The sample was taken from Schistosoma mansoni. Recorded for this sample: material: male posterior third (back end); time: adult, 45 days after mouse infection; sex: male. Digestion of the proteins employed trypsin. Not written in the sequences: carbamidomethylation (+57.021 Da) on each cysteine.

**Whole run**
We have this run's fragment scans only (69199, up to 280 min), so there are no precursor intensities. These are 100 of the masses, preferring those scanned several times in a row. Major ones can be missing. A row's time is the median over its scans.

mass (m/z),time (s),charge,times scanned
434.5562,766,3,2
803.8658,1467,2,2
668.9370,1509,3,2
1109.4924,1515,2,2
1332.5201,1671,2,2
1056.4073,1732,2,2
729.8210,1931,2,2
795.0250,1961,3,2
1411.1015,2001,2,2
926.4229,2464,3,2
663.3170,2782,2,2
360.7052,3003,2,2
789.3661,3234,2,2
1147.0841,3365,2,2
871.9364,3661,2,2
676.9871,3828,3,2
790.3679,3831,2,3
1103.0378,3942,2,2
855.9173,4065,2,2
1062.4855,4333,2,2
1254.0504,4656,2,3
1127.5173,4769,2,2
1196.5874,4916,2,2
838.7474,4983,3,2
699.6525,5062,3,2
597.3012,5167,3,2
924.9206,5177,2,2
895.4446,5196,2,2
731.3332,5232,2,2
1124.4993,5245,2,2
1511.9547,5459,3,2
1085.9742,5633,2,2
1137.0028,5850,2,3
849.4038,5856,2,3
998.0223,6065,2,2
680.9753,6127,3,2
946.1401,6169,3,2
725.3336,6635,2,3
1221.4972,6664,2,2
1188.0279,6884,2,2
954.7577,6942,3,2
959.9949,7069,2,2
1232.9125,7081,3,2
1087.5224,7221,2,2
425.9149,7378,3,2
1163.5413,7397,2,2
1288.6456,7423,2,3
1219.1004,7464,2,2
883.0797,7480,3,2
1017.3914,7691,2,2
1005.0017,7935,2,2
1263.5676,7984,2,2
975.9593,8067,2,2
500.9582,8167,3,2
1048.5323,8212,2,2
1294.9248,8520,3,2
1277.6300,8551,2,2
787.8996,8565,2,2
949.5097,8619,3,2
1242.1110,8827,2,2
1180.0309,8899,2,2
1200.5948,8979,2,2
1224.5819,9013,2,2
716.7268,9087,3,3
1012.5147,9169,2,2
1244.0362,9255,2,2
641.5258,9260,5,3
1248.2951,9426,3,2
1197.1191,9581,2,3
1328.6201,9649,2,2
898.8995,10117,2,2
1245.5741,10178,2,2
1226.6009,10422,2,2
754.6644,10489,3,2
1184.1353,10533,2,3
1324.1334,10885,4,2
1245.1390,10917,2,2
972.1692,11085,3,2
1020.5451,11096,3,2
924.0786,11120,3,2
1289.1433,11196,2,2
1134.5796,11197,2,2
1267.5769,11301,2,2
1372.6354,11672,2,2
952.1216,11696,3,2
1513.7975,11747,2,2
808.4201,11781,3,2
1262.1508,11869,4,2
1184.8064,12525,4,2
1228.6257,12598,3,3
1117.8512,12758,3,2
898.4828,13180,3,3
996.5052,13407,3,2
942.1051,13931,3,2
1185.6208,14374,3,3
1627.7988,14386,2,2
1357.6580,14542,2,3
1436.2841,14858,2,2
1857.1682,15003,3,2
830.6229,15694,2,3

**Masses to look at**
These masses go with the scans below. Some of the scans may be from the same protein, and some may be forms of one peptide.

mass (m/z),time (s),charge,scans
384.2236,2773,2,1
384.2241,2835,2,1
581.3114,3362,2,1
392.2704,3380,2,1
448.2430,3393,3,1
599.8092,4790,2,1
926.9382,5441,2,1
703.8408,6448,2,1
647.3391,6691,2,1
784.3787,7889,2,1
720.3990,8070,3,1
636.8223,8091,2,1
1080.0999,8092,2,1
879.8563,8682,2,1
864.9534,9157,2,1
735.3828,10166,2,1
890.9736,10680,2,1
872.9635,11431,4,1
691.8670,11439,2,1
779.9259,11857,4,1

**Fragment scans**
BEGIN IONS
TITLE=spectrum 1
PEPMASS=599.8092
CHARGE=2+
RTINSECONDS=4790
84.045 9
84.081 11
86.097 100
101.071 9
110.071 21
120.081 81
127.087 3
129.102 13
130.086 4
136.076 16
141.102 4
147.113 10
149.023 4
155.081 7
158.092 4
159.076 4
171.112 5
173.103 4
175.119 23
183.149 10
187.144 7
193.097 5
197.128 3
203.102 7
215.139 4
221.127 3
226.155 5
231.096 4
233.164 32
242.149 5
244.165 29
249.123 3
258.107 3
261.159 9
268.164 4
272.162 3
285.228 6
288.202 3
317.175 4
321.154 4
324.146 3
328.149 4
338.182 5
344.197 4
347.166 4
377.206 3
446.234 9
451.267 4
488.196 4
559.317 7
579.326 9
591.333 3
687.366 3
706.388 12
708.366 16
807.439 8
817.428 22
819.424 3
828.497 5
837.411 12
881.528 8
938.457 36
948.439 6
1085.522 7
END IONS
What it could be:
1) LFTEEQIYR (very strong, 99%)
Protein: Glucose-6-phosphate 1-dehydrogenase (A0A5K4F9P4)
Assignments: imm(E-H2O) at 84.045 | imm(L/I) at 86.097 | imm(Q) at 101.071 | imm(F) at 120.081 | imm(Y) at 136.076 | y1-NH3 at 158.092 | y1 at 175.119 | int TE-CO at 203.102 | int FT-CO at 221.127 | int TE at 231.096 | a2 at 233.164 | int QI at 242.149 | int FT at 249.123 | int EQ at 258.107 | b2 at 261.159 | y2-NH3 at 321.154 | y2 at 338.182 | b3-H2O at 344.197 | y3 at 451.267 | int TEEQ at 488.196 | y4 at 579.326 | y5 at 708.366 | y6 at 837.411 | y7 at 938.457 | y8 at 1085.522

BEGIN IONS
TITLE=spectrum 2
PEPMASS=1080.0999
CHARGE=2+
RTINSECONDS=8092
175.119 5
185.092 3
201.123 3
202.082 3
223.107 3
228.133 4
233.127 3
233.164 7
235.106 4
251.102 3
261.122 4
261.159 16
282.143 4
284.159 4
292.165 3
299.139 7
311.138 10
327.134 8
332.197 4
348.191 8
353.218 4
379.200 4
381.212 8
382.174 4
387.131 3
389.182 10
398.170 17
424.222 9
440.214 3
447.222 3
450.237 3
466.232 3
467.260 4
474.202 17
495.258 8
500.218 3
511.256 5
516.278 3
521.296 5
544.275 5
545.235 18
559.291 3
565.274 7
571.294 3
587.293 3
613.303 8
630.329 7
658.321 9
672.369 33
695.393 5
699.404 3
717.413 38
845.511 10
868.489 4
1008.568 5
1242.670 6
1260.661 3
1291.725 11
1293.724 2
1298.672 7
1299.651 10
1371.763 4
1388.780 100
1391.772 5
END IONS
What it could be:
1) IFYYAIPPSVYKPVSSSIK (strong, 90%)
Protein: Glucose-6-phosphate 1-dehydrogenase (A0A5K4F9P4)
Assignments: int PS at 185.092 | int SI at 201.123 | a2 at 233.164 | int YA at 235.106 | b2 at 261.159 | int PPS at 282.143 | int PSV at 284.159 | int YK at 292.165 | int YY-CO at 299.139 | int FY at 311.138 | int YY at 327.134 | int YAI at 348.191 | int PPSV at 381.212 | int YYA at 398.170 | b3 at 424.222 | int PSVY at 447.222 | int FYY at 474.202 | int YYAI at 511.256 | y5 at 521.296 | int PPSVY at 544.275 | int FYYA at 545.235 | a4 at 559.291 | b4 at 587.293 | a5 at 630.329 | b5 at 658.321 | int PPSVYK at 672.369 | y7-H2O at 699.404 | y7 at 717.413 | y8 at 845.511 | y16^2 at 868.489 | y9 at 1008.568 | y12 at 1291.725 | y13-NH3 at 1371.763 | y13 at 1388.780

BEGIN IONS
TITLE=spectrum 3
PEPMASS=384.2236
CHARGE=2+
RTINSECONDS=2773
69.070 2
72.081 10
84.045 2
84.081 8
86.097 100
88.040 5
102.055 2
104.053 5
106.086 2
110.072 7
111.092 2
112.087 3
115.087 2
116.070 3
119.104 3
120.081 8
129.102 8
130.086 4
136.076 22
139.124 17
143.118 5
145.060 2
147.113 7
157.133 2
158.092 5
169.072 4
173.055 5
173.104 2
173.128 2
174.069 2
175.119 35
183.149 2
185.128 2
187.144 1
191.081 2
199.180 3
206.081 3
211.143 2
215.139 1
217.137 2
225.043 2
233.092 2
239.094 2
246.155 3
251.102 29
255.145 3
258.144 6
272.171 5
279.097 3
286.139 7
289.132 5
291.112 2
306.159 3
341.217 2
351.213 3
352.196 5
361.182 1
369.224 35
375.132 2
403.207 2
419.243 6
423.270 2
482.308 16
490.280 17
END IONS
What it could be:
1) DGLLPPR (strong, 95%)
Protein: Glucose-6-phosphate 1-dehydrogenase (A0A5K4F9P4)
Assignments: imm(L/I) at 86.097 | a1 at 88.040 | imm(R-NH3) at 112.087 | a2 at 145.060 | y1-NH3 at 158.092 | b2 at 173.055 | y1 at 175.119 | int LP-CO at 183.149 | int LP at 211.143 | y2-NH3 at 255.145 | a3 at 258.144 | y2 at 272.171 | b3 at 286.139 | y3-H2O at 351.213 | y3-NH3 at 352.196 | y3 at 369.224 | y4 at 482.308

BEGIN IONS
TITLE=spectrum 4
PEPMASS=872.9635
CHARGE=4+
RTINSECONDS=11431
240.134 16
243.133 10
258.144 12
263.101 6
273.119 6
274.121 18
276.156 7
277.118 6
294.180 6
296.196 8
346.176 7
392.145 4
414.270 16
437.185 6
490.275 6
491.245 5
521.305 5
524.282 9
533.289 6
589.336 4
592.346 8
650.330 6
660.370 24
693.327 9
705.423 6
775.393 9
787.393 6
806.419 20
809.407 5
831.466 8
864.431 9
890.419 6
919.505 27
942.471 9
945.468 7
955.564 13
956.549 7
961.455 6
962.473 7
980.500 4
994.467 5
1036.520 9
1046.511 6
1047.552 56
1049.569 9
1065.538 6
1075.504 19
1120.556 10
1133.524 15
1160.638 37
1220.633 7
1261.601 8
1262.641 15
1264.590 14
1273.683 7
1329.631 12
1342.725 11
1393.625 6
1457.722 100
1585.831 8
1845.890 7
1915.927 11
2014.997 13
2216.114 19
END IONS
What it could be:
1) DVVQNHLIQILSLVAMEKPVSVNADDIRDEK (very strong, 99%)
Protein: Glucose-6-phosphate 1-dehydrogenase (A0A5K4F9P4)
Assignments: y2-H2O at 258.144 | y2 at 276.156 | b9^2 at 524.282 | y5 at 660.370 | b6 at 693.327 | y6 at 775.393 | b7 at 806.419 | y7 at 890.419 | b8 at 919.505 | y8 at 961.455 | b9 at 1047.552 | y9 at 1075.504 | b10 at 1160.638 | y11 at 1261.601 | b12-H2O at 1342.725 | y13 at 1457.722 | y14 at 1585.831 | y16 at 1845.890 | y20 at 2216.114

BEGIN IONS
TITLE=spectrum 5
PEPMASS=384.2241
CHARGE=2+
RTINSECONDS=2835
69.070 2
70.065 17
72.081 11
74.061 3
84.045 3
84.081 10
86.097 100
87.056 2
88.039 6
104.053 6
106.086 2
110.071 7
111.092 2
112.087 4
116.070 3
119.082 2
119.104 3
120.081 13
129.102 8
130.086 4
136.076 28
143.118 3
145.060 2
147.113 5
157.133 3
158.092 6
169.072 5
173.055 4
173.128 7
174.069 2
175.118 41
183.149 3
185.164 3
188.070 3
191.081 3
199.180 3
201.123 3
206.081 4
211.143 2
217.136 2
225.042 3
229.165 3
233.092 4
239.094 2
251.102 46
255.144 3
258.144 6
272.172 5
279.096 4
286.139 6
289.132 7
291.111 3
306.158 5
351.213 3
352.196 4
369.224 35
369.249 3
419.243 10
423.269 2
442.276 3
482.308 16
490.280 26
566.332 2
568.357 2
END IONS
The same precursor as scan 3. Recurring here: scan 3's b2, b3, y1, y2, y3 and y4.
What it could be:
1) DGLLPPR (strong, 95%)
Protein: Glucose-6-phosphate 1-dehydrogenase (A0A5K4F9P4)
Assignments: imm(P) at 70.065 | imm(L/I) at 86.097 | a1 at 88.039 | imm(R-NH3) at 112.087 | a2 at 145.060 | y1-NH3 at 158.092 | b2 at 173.055 | y1 at 175.118 | int LP-CO at 183.149 | int LP at 211.143 | y2-NH3 at 255.144 | a3 at 258.144 | y2 at 272.172 | b3 at 286.139 | y3-H2O at 351.213 | y3-NH3 at 352.196 | y3 at 369.224 | y4 at 482.308

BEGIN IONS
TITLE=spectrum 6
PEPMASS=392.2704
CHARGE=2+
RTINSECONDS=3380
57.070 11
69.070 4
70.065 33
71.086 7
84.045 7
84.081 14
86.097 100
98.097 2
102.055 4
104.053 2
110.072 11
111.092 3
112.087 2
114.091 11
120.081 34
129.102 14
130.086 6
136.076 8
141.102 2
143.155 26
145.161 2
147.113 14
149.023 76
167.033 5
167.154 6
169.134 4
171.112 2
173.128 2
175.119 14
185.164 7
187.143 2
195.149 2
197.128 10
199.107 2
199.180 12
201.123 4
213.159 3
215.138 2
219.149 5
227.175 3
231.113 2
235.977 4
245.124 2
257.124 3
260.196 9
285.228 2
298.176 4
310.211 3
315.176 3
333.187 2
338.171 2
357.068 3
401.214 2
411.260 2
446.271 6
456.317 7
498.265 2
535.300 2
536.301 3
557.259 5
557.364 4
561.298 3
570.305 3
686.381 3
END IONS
What it could be: no peptide assigned

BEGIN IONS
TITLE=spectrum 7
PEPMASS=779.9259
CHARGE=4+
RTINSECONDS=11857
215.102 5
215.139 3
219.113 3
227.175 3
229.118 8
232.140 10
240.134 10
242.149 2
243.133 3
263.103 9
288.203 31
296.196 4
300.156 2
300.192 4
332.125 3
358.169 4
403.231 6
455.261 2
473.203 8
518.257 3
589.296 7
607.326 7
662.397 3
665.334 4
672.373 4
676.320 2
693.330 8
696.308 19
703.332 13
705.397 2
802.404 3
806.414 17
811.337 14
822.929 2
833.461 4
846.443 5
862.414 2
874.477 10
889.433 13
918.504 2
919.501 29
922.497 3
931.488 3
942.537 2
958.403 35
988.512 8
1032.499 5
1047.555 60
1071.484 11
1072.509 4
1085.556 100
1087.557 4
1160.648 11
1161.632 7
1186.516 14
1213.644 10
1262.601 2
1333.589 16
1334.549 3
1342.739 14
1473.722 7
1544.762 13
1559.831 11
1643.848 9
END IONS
Relative to scan 4, this peptide measures about 372.15 Da lighter. Recurring here: that scan's b6, b7, b8, b9 and b10. Moved by the same mass: that scan's y7 to 518.257 (y4 here), y8 to 589.296 (y5 here), y11 to 889.433 (y8 here), y13 to 1085.556 (y10 here), y16 to 1473.722 (y13 here).
What it could be:
1) DVVQNHLIQILSLVAMEKPVSVNADDIR (very strong, 99%)
Protein: Glucose-6-phosphate 1-dehydrogenase (A0A5K4F9P4)
Assignments: b2 at 215.102 | int LI at 227.175 | int DI at 229.118 | int IQ at 242.149 | y2 at 288.203 | int SLV at 300.192 | int AME at 332.125 | y3 at 403.231 | y4 at 518.257 | y5 at 589.296 | y11^2 at 607.326 | a6 at 665.334 | b12-NH3^2 at 672.373 | b6 at 693.330 | y6 at 703.332 | y7 at 802.404 | b7 at 806.414 | y8 at 889.433 | b8 at 919.501 | y17^2 at 922.497 | y9 at 988.512 | b9 at 1047.555 | y10 at 1085.556 | b10 at 1160.648 | y11 at 1213.644 | b12-H2O at 1342.739 | y13 at 1473.722 | y14 at 1544.762 | y15 at 1643.848

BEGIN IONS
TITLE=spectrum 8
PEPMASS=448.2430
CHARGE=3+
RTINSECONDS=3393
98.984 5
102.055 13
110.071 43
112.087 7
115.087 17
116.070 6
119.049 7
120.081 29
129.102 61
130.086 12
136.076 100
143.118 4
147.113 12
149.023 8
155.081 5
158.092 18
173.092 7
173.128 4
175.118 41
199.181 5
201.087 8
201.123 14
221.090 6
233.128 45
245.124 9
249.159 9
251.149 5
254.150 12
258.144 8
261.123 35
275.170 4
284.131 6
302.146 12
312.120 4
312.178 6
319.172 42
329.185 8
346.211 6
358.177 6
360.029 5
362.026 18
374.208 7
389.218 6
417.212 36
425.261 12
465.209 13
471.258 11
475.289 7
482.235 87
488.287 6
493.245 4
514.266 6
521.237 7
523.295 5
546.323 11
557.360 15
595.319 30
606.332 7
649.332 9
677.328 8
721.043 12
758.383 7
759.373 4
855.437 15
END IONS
What it could be:
1) VKPYPYIYGSR (very strong, 98%)
Protein: Glucose-6-phosphate 1-dehydrogenase (A0A5K4F9P4)
Assignments: imm(R-NH3) at 112.087 | imm(Y) at 136.076 | y1-NH3 at 158.092 | y1 at 175.118 | y2-NH3 at 245.124 | y3-NH3 at 302.146 | y3 at 319.172 | int PYP at 358.177 | int PYI at 374.208 | int KPY at 389.218 | y4-NH3 at 465.209 | b4-NH3 at 471.258 | y4 at 482.235 | b4 at 488.287 | int PYPY at 521.237 | y5 at 595.319 | y6 at 758.383 | y7 at 855.437

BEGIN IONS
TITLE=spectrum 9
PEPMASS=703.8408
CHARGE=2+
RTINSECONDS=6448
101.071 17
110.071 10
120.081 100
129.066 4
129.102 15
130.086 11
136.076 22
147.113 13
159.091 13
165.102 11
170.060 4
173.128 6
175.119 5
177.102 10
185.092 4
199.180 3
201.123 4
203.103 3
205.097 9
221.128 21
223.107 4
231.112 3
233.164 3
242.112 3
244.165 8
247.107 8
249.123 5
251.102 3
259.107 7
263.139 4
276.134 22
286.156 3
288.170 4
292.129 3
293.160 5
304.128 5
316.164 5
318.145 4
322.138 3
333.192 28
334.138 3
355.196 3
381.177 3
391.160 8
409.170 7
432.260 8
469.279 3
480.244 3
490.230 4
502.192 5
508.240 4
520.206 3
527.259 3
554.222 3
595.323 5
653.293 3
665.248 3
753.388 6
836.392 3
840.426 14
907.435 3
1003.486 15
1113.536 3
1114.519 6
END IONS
What it could be:
1) AGFQYSGTYVWK (very strong, 99%)
Protein: Glucose-6-phosphate 1-dehydrogenase (A0A5K4F9P4)
Assignments: a2 at 101.071 | imm(F) at 120.081 | b2 at 129.066 | y1-H2O at 129.102 | y1-NH3 at 130.086 | imm(Y) at 136.076 | y1 at 147.113 | imm(W) at 159.091 | int GF-CO at 177.102 | int GF at 205.097 | int YS-CO at 223.107 | int YS at 251.102 | int YV at 263.139 | b3 at 276.134 | int VW at 286.156 | int QY at 292.129 | int GTY-H2O at 304.128 | y2-NH3 at 316.164 | int GTY at 322.138 | y2 at 333.192 | int YSGT at 409.170 | y3 at 432.260 | y4 at 595.323 | y6 at 753.388 | y7 at 840.426 | y8 at 1003.486 | y9-H2O at 1113.536 | y9-NH3 at 1114.519

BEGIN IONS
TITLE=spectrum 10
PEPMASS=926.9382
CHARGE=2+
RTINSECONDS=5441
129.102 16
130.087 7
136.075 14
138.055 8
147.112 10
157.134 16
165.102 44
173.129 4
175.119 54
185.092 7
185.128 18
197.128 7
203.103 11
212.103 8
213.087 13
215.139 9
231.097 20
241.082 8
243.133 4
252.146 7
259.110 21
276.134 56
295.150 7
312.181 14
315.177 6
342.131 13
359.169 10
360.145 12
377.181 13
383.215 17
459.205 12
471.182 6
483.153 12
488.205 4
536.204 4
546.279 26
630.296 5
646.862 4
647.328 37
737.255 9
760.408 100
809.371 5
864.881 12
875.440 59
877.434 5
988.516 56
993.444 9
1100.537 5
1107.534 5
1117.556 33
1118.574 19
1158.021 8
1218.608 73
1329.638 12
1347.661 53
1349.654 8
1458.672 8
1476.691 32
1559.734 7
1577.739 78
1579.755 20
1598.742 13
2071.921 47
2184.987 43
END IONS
What it could be:
1) FQTEETELDLTYAHR (very strong, 99%)
Protein: Glucose-6-phosphate 1-dehydrogenase (A0A5K4F9P4)
Assignments: imm(Y) at 136.075 | y1 at 175.119 | int LT-H2O at 197.128 | int TE-CO at 203.103 | int TE-H2O at 213.087 | int LT at 215.139 | int TE at 231.097 | int EL at 243.133 | b2-NH3 at 259.110 | b2 at 276.134 | y2-NH3 at 295.150 | y2 at 312.181 | b3-H2O at 359.169 | b3 at 377.181 | y3 at 383.215 | int TELD at 459.205 | b4-H2O at 488.205 | y4 at 546.279 | y5-NH3 at 630.296 | y5 at 647.328 | y6 at 760.408 | y7 at 875.440 | y8 at 988.516 | y9-NH3 at 1100.537 | y9 at 1117.556 | y10 at 1218.608 | y11-H2O at 1329.638 | y11 at 1347.661 | y12-H2O at 1458.672 | y12 at 1476.691 | y13-H2O at 1559.734 | y13 at 1577.739

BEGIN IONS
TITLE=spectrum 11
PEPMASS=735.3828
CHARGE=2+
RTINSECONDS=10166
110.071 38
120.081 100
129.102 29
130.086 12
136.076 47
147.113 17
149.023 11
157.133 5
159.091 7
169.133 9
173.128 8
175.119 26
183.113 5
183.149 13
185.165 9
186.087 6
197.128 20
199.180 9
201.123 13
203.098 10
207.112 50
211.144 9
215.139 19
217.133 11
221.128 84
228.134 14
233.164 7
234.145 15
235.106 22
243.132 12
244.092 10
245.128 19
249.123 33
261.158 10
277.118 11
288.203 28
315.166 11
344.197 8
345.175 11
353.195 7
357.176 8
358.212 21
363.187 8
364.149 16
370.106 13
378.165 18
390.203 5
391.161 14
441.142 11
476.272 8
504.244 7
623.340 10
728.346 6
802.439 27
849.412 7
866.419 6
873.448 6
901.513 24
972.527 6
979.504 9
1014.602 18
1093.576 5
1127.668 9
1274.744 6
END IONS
What it could be:
1) TFELLNEFIESK (very strong, 99%)
Protein: Glucose-6-phosphate 1-dehydrogenase (A0A5K4F9P4)
Assignments: imm(F) at 120.081 | y1-H2O at 129.102 | y1-NH3 at 130.086 | y1 at 147.113 | a2 at 221.128 | y2 at 234.145 | b2 at 249.123 | y3-H2O at 345.175 | int LNE at 357.176 | y3 at 363.187 | b3 at 378.165 | int FEL at 390.203 | int NEF at 391.161 | y4 at 476.272 | int LNEF at 504.244 | y5 at 623.340 | y7 at 866.419 | y8 at 979.504

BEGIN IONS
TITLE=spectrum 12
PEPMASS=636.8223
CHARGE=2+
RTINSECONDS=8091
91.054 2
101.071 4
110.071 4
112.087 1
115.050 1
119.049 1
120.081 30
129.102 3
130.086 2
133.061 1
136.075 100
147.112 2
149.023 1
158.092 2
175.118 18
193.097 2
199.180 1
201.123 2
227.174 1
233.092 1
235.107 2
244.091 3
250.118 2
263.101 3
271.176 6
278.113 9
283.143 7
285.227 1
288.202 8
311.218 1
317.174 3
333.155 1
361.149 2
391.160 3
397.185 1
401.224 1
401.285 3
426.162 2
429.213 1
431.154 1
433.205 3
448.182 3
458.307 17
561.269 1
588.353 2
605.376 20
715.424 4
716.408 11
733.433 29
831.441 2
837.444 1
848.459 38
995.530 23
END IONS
What it could be:
1) GGYFDQFGIIR (very strong, 99%)
Protein: Glucose-6-phosphate 1-dehydrogenase (A0A5K4F9P4)
Assignments: imm(Q) at 101.071 | imm(R-NH3) at 112.087 | b2 at 115.050 | imm(F) at 120.081 | imm(Y) at 136.075 | y1-NH3 at 158.092 | y1 at 175.118 | int II-CO at 199.180 | int II at 227.174 | int FD-CO at 235.107 | int DQ at 244.091 | a3 at 250.118 | int FD at 263.101 | y2-NH3 at 271.176 | b3 at 278.113 | y2 at 288.202 | int QFG at 333.155 | int FDQ at 391.160 | y3 at 401.285 | int YFD at 426.162 | int DQFG at 448.182 | y4 at 458.307 | y5-NH3 at 588.353 | y5 at 605.376 | y6-NH3 at 716.408 | y6 at 733.433 | y7-NH3 at 831.441 | y7 at 848.459 | y8 at 995.530

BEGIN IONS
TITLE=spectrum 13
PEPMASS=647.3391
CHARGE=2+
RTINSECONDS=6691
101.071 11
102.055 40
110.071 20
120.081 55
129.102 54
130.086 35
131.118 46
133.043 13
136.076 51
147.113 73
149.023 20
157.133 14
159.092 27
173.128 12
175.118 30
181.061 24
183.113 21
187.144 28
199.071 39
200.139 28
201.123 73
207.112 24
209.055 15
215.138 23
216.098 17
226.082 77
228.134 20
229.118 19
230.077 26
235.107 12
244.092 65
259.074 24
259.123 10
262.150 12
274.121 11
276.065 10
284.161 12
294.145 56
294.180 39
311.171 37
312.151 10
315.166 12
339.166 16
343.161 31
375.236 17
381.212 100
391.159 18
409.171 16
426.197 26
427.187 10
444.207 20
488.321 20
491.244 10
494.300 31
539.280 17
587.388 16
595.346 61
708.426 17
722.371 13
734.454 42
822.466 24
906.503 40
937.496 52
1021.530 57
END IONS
What it could be:
1) ENIDNITISFK (very strong, 99%)
Protein: Glucose-6-phosphate 1-dehydrogenase (A0A5K4F9P4)
Assignments: a1 at 102.055 | imm(F) at 120.081 | y1-H2O at 129.102 | y1-NH3 at 130.086 | y1 at 147.113 | a2 at 216.098 | b2-H2O at 226.082 | b2 at 244.092 | y2 at 294.180 | b3-H2O at 339.166 | int NID at 343.161 | y3 at 381.212 | int DNIT at 444.207 | y4 at 494.300 | y5 at 595.346 | y6 at 708.426 | y7 at 822.466 | y8 at 937.496

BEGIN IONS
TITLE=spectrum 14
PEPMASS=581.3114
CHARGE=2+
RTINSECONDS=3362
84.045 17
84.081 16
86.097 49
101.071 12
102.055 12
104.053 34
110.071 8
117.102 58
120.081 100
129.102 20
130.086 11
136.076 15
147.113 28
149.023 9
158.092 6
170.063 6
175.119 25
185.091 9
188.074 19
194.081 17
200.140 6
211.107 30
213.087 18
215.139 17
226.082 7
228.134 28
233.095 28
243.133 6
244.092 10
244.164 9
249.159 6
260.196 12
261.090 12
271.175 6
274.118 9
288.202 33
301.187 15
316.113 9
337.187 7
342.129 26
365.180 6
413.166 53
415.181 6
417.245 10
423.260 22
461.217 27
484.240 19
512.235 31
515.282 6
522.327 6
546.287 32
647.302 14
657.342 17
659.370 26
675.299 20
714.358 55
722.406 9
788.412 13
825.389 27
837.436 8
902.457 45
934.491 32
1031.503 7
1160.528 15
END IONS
What it could be:
1) VQPDEAVYIK (very strong, 99%)
Protein: Glucose-6-phosphate 1-dehydrogenase (A0A5K4F9P4)
Assignments: imm(E-H2O) at 84.045 | imm(K-NH3) at 84.081 | imm(L/I) at 86.097 | imm(Q) at 101.071 | imm(E) at 102.055 | y1-H2O at 129.102 | y1-NH3 at 130.086 | imm(Y) at 136.076 | y1 at 147.113 | a2 at 200.140 | b2-NH3 at 211.107 | b2 at 228.134 | y2 at 260.196 | int DEA at 316.113 | int PDE at 342.129 | int PDEA at 413.166 | int DEAV at 415.181 | y3 at 423.260 | int PDEAV at 512.235 | y4 at 522.327 | int PDEAVY at 675.299 | y6 at 722.406 | y7 at 837.436 | y8 at 934.491

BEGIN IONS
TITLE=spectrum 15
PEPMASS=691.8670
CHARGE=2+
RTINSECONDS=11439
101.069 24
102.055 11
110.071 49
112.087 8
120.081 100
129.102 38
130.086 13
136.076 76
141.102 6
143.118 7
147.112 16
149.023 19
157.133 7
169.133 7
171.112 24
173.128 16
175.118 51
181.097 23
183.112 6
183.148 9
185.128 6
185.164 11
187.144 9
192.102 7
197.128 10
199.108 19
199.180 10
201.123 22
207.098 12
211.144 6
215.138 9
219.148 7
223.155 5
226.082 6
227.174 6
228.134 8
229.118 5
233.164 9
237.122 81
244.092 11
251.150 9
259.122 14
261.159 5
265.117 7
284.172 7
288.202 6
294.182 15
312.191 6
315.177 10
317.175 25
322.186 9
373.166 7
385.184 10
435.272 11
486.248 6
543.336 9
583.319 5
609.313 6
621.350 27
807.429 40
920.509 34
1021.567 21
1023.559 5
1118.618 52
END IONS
What it could be:
1) TYPTLWWLFR (very strong, 99%)
Protein: Glucose-6-phosphate 1-dehydrogenase (A0A5K4F9P4)
Assignments: imm(R-NH3) at 112.087 | imm(F) at 120.081 | imm(Y) at 136.076 | int PT-CO at 171.112 | y1 at 175.118 | int PT-H2O at 181.097 | int TL-CO at 187.144 | int TL-H2O at 197.128 | int PT at 199.108 | int TL at 215.138 | int LF-CO at 233.164 | a2 at 237.122 | int LF at 261.159 | b2 at 265.117 | int PTL-H2O at 294.182 | int PTL at 312.191 | y2 at 322.186 | int WW at 373.166 | y3 at 435.272 | int LWW at 486.248 | y4 at 621.350 | y5 at 807.429 | y6 at 920.509 | y7 at 1021.567 | y8 at 1118.618

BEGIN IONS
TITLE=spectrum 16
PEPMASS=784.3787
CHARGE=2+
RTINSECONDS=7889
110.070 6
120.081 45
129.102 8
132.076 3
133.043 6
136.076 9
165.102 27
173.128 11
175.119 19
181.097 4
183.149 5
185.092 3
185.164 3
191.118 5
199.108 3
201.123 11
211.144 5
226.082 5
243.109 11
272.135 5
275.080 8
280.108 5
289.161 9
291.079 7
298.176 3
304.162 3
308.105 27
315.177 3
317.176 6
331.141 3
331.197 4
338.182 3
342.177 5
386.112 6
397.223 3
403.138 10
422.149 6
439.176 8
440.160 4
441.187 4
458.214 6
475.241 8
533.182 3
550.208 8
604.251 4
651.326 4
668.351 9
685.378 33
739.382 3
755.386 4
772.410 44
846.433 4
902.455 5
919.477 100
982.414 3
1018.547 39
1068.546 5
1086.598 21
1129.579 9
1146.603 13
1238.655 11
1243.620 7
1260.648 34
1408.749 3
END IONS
What it could be:
1) FCNQVFSPLWNR (very strong, 99%)
Protein: Glucose-6-phosphate 1-dehydrogenase (A0A5K4F9P4)
Assignments: imm(F) at 120.081 | imm(C(cam)) at 133.043 | y1 at 175.119 | int PL-CO at 183.149 | int SP at 185.092 | int PL at 211.144 | int NQ at 243.109 | y2-NH3 at 272.135 | int CN at 275.080 | a2 at 280.108 | y2 at 289.161 | int SPL at 298.176 | b2 at 308.105 | int NQV at 342.177 | int PLW at 397.223 | int CNQ at 403.138 | b3 at 422.149 | y3-NH3 at 458.214 | y3 at 475.241 | b4-NH3 at 533.182 | b4 at 550.208 | y5-NH3 at 668.351 | y5 at 685.378 | y6-NH3 at 755.386 | y6 at 772.410 | y7-NH3 at 902.455 | y7 at 919.477 | y8 at 1018.547 | y9-NH3 at 1129.579 | y9 at 1146.603 | y10-NH3 at 1243.620 | y10 at 1260.648

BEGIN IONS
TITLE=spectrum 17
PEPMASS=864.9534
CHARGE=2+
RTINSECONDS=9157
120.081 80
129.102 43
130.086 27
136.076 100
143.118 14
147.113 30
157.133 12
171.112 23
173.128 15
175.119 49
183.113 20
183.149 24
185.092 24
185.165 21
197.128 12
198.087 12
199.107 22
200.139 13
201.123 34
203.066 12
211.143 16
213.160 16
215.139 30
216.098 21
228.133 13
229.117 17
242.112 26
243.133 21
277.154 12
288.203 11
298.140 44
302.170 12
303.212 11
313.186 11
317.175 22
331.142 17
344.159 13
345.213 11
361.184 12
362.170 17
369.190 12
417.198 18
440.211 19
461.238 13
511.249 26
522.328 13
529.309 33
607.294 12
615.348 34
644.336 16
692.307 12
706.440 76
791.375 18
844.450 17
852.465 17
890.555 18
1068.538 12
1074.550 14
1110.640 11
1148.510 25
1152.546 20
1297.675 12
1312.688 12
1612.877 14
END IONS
What it could be:
1) DSITPTYVCAVLYVK (strong, 90%)
Protein: Glucose-6-phosphate 1-dehydrogenase (A0A5K4F9P4)
Assignments: y1-H2O at 129.102 | y1-NH3 at 130.086 | imm(Y) at 136.076 | y1 at 147.113 | b2 at 203.066 | b3-H2O at 298.140 | b4 at 417.198 | y4 at 522.328 | y7 at 852.465 | y11 at 1312.688

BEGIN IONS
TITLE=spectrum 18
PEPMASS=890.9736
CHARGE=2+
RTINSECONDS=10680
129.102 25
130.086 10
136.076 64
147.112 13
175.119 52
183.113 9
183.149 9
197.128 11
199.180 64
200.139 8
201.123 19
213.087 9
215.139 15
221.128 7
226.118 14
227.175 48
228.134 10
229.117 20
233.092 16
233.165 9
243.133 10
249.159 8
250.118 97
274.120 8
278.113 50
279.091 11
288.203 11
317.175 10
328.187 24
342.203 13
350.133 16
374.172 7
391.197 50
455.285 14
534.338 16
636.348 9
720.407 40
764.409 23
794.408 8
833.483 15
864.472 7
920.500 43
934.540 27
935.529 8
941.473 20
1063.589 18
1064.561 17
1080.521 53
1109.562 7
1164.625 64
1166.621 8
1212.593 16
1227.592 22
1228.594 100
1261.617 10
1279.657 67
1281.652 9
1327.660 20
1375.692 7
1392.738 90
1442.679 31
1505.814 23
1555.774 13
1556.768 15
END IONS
What it could be:
1) LILDVFCGVQTNFVR (very strong, 99%)
Protein: Glucose-6-phosphate 1-dehydrogenase (A0A5K4F9P4)
Assignments: y1 at 175.119 | a2 at 199.180 | b2 at 227.175 | int LDV at 328.187 | int ILD at 342.203 | b4 at 455.285 | y5 at 636.348 | y6 at 764.409 | y8 at 920.500 | y9 at 1080.521 | y10 at 1227.592

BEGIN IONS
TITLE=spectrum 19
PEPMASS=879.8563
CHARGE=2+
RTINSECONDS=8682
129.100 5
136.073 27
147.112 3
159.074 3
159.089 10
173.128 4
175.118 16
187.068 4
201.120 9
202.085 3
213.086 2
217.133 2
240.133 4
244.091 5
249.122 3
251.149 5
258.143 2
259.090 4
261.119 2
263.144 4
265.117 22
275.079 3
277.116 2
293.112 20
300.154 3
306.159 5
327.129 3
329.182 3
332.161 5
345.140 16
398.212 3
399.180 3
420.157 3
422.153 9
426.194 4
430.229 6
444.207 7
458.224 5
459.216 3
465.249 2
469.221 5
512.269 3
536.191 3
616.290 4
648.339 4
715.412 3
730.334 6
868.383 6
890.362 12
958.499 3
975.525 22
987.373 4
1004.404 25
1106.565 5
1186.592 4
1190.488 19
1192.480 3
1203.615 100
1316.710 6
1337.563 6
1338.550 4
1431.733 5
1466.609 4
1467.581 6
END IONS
What it could be:
1) YEEFWNCNFYMR (very strong, 99%)
Protein: Glucose-6-phosphate 1-dehydrogenase (A0A5K4F9P4)
Assignments: imm(Y) at 136.073 | imm(W) at 159.089 | y1 at 175.118 | a2 at 265.117 | b2 at 293.112 | y2 at 306.159 | b3 at 422.153 | y3 at 469.221 | int NCNF at 536.191 | y4 at 616.290 | y5 at 730.334 | y6 at 890.362 | y7-NH3 at 987.373 | y7 at 1004.404 | y8 at 1190.488 | y9 at 1337.563 | y10 at 1466.609

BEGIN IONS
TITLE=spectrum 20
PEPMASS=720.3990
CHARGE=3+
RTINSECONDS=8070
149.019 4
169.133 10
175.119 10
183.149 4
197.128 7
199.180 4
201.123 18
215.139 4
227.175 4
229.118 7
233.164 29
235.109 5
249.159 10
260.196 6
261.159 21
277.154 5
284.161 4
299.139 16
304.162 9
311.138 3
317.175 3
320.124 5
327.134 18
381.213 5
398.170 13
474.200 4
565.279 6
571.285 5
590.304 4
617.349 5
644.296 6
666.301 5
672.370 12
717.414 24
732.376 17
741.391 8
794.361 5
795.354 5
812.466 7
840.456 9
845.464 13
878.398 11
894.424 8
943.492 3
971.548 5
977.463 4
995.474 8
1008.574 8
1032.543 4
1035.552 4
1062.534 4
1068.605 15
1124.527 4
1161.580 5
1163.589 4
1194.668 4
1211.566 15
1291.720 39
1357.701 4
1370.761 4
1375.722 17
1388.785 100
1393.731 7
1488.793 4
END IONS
The same neutral mass as scan 2, in a different charge state and at about the same time. Recurring here: scan 2's b2, y7, y9, y12 and y13.
What it could be:
1) IFYYAIPPSVYKPVSSSIK (strong, 90%)
Protein: Glucose-6-phosphate 1-dehydrogenase (A0A5K4F9P4)
Assignments: a2 at 233.164 | y2 at 260.196 | b2 at 261.159 | int PSV at 284.161 | int PPSV at 381.213 | int YYA at 398.170 | int FYY at 474.200 | int PPSVYK at 672.370 | y7 at 717.414 | y9 at 1008.574 | y11 at 1194.668 | y12 at 1291.720 | y13-H2O at 1370.761 | y13 at 1388.785
Looks chimeric with: KVSCPVIGGHSGITILPVISQCSPHVSFPQDER (5+, m/z 721.17): y1 at 175.119 | y2 at 304.162 | y5 at 644.296 | y7 at 878.398 | y8 at 977.463 | b14 at 1393.731

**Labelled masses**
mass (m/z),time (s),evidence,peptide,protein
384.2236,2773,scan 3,DGLLPPR,Glucose-6-phosphate 1-dehydrogenase (A0A5K4F9P4)
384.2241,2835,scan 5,DGLLPPR,Glucose-6-phosphate 1-dehydrogenase (A0A5K4F9P4)
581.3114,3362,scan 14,VQPDEAVYIK,Glucose-6-phosphate 1-dehydrogenase (A0A5K4F9P4)
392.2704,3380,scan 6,not assigned,-
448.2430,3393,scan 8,VKPYPYIYGSR,Glucose-6-phosphate 1-dehydrogenase (A0A5K4F9P4)
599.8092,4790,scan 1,LFTEEQIYR,Glucose-6-phosphate 1-dehydrogenase (A0A5K4F9P4)
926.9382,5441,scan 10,FQTEETELDLTYAHR,Glucose-6-phosphate 1-dehydrogenase (A0A5K4F9P4)
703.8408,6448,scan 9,AGFQYSGTYVWK,Glucose-6-phosphate 1-dehydrogenase (A0A5K4F9P4)
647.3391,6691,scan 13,ENIDNITISFK,Glucose-6-phosphate 1-dehydrogenase (A0A5K4F9P4)
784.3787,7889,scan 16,FCNQVFSPLWNR,Glucose-6-phosphate 1-dehydrogenase (A0A5K4F9P4)
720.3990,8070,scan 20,IFYYAIPPSVYKPVSSSIK,Glucose-6-phosphate 1-dehydrogenase (A0A5K4F9P4)
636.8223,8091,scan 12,GGYFDQFGIIR,Glucose-6-phosphate 1-dehydrogenase (A0A5K4F9P4)
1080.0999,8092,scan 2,IFYYAIPPSVYKPVSSSIK,Glucose-6-phosphate 1-dehydrogenase (A0A5K4F9P4)
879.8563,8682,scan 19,YEEFWNCNFYMR,Glucose-6-phosphate 1-dehydrogenase (A0A5K4F9P4)
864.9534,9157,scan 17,DSITPTYVCAVLYVK,Glucose-6-phosphate 1-dehydrogenase (A0A5K4F9P4)
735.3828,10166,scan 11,TFELLNEFIESK,Glucose-6-phosphate 1-dehydrogenase (A0A5K4F9P4)
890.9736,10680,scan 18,LILDVFCGVQTNFVR,Glucose-6-phosphate 1-dehydrogenase (A0A5K4F9P4)
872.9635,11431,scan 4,DVVQNHLIQILSLVAMEKPVSVNADDIRDEK,Glucose-6-phosphate 1-dehydrogenase (A0A5K4F9P4)
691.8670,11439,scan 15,TYPTLWWLFR,Glucose-6-phosphate 1-dehydrogenase (A0A5K4F9P4)
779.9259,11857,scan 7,DVVQNHLIQILSLVAMEKPVSVNADDIR,Glucose-6-phosphate 1-dehydrogenase (A0A5K4F9P4)

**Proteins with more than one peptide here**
- Scans 1, 2, 3, 4, 5, 7, 8, 9, 10, 11, 12, 13, 14, 15, 16, 17, 18, 19 and 20: 17 peptides of Glucose-6-phosphate 1-dehydrogenase (A0A5K4F9P4). These scans cover residues 44-60, 94-105, 113-124, 132-150, 187-195, 213-235, 244-285, 329-343, 394-403, 413-427, 440-454, 477-487 and 500-511 of its 513 residues.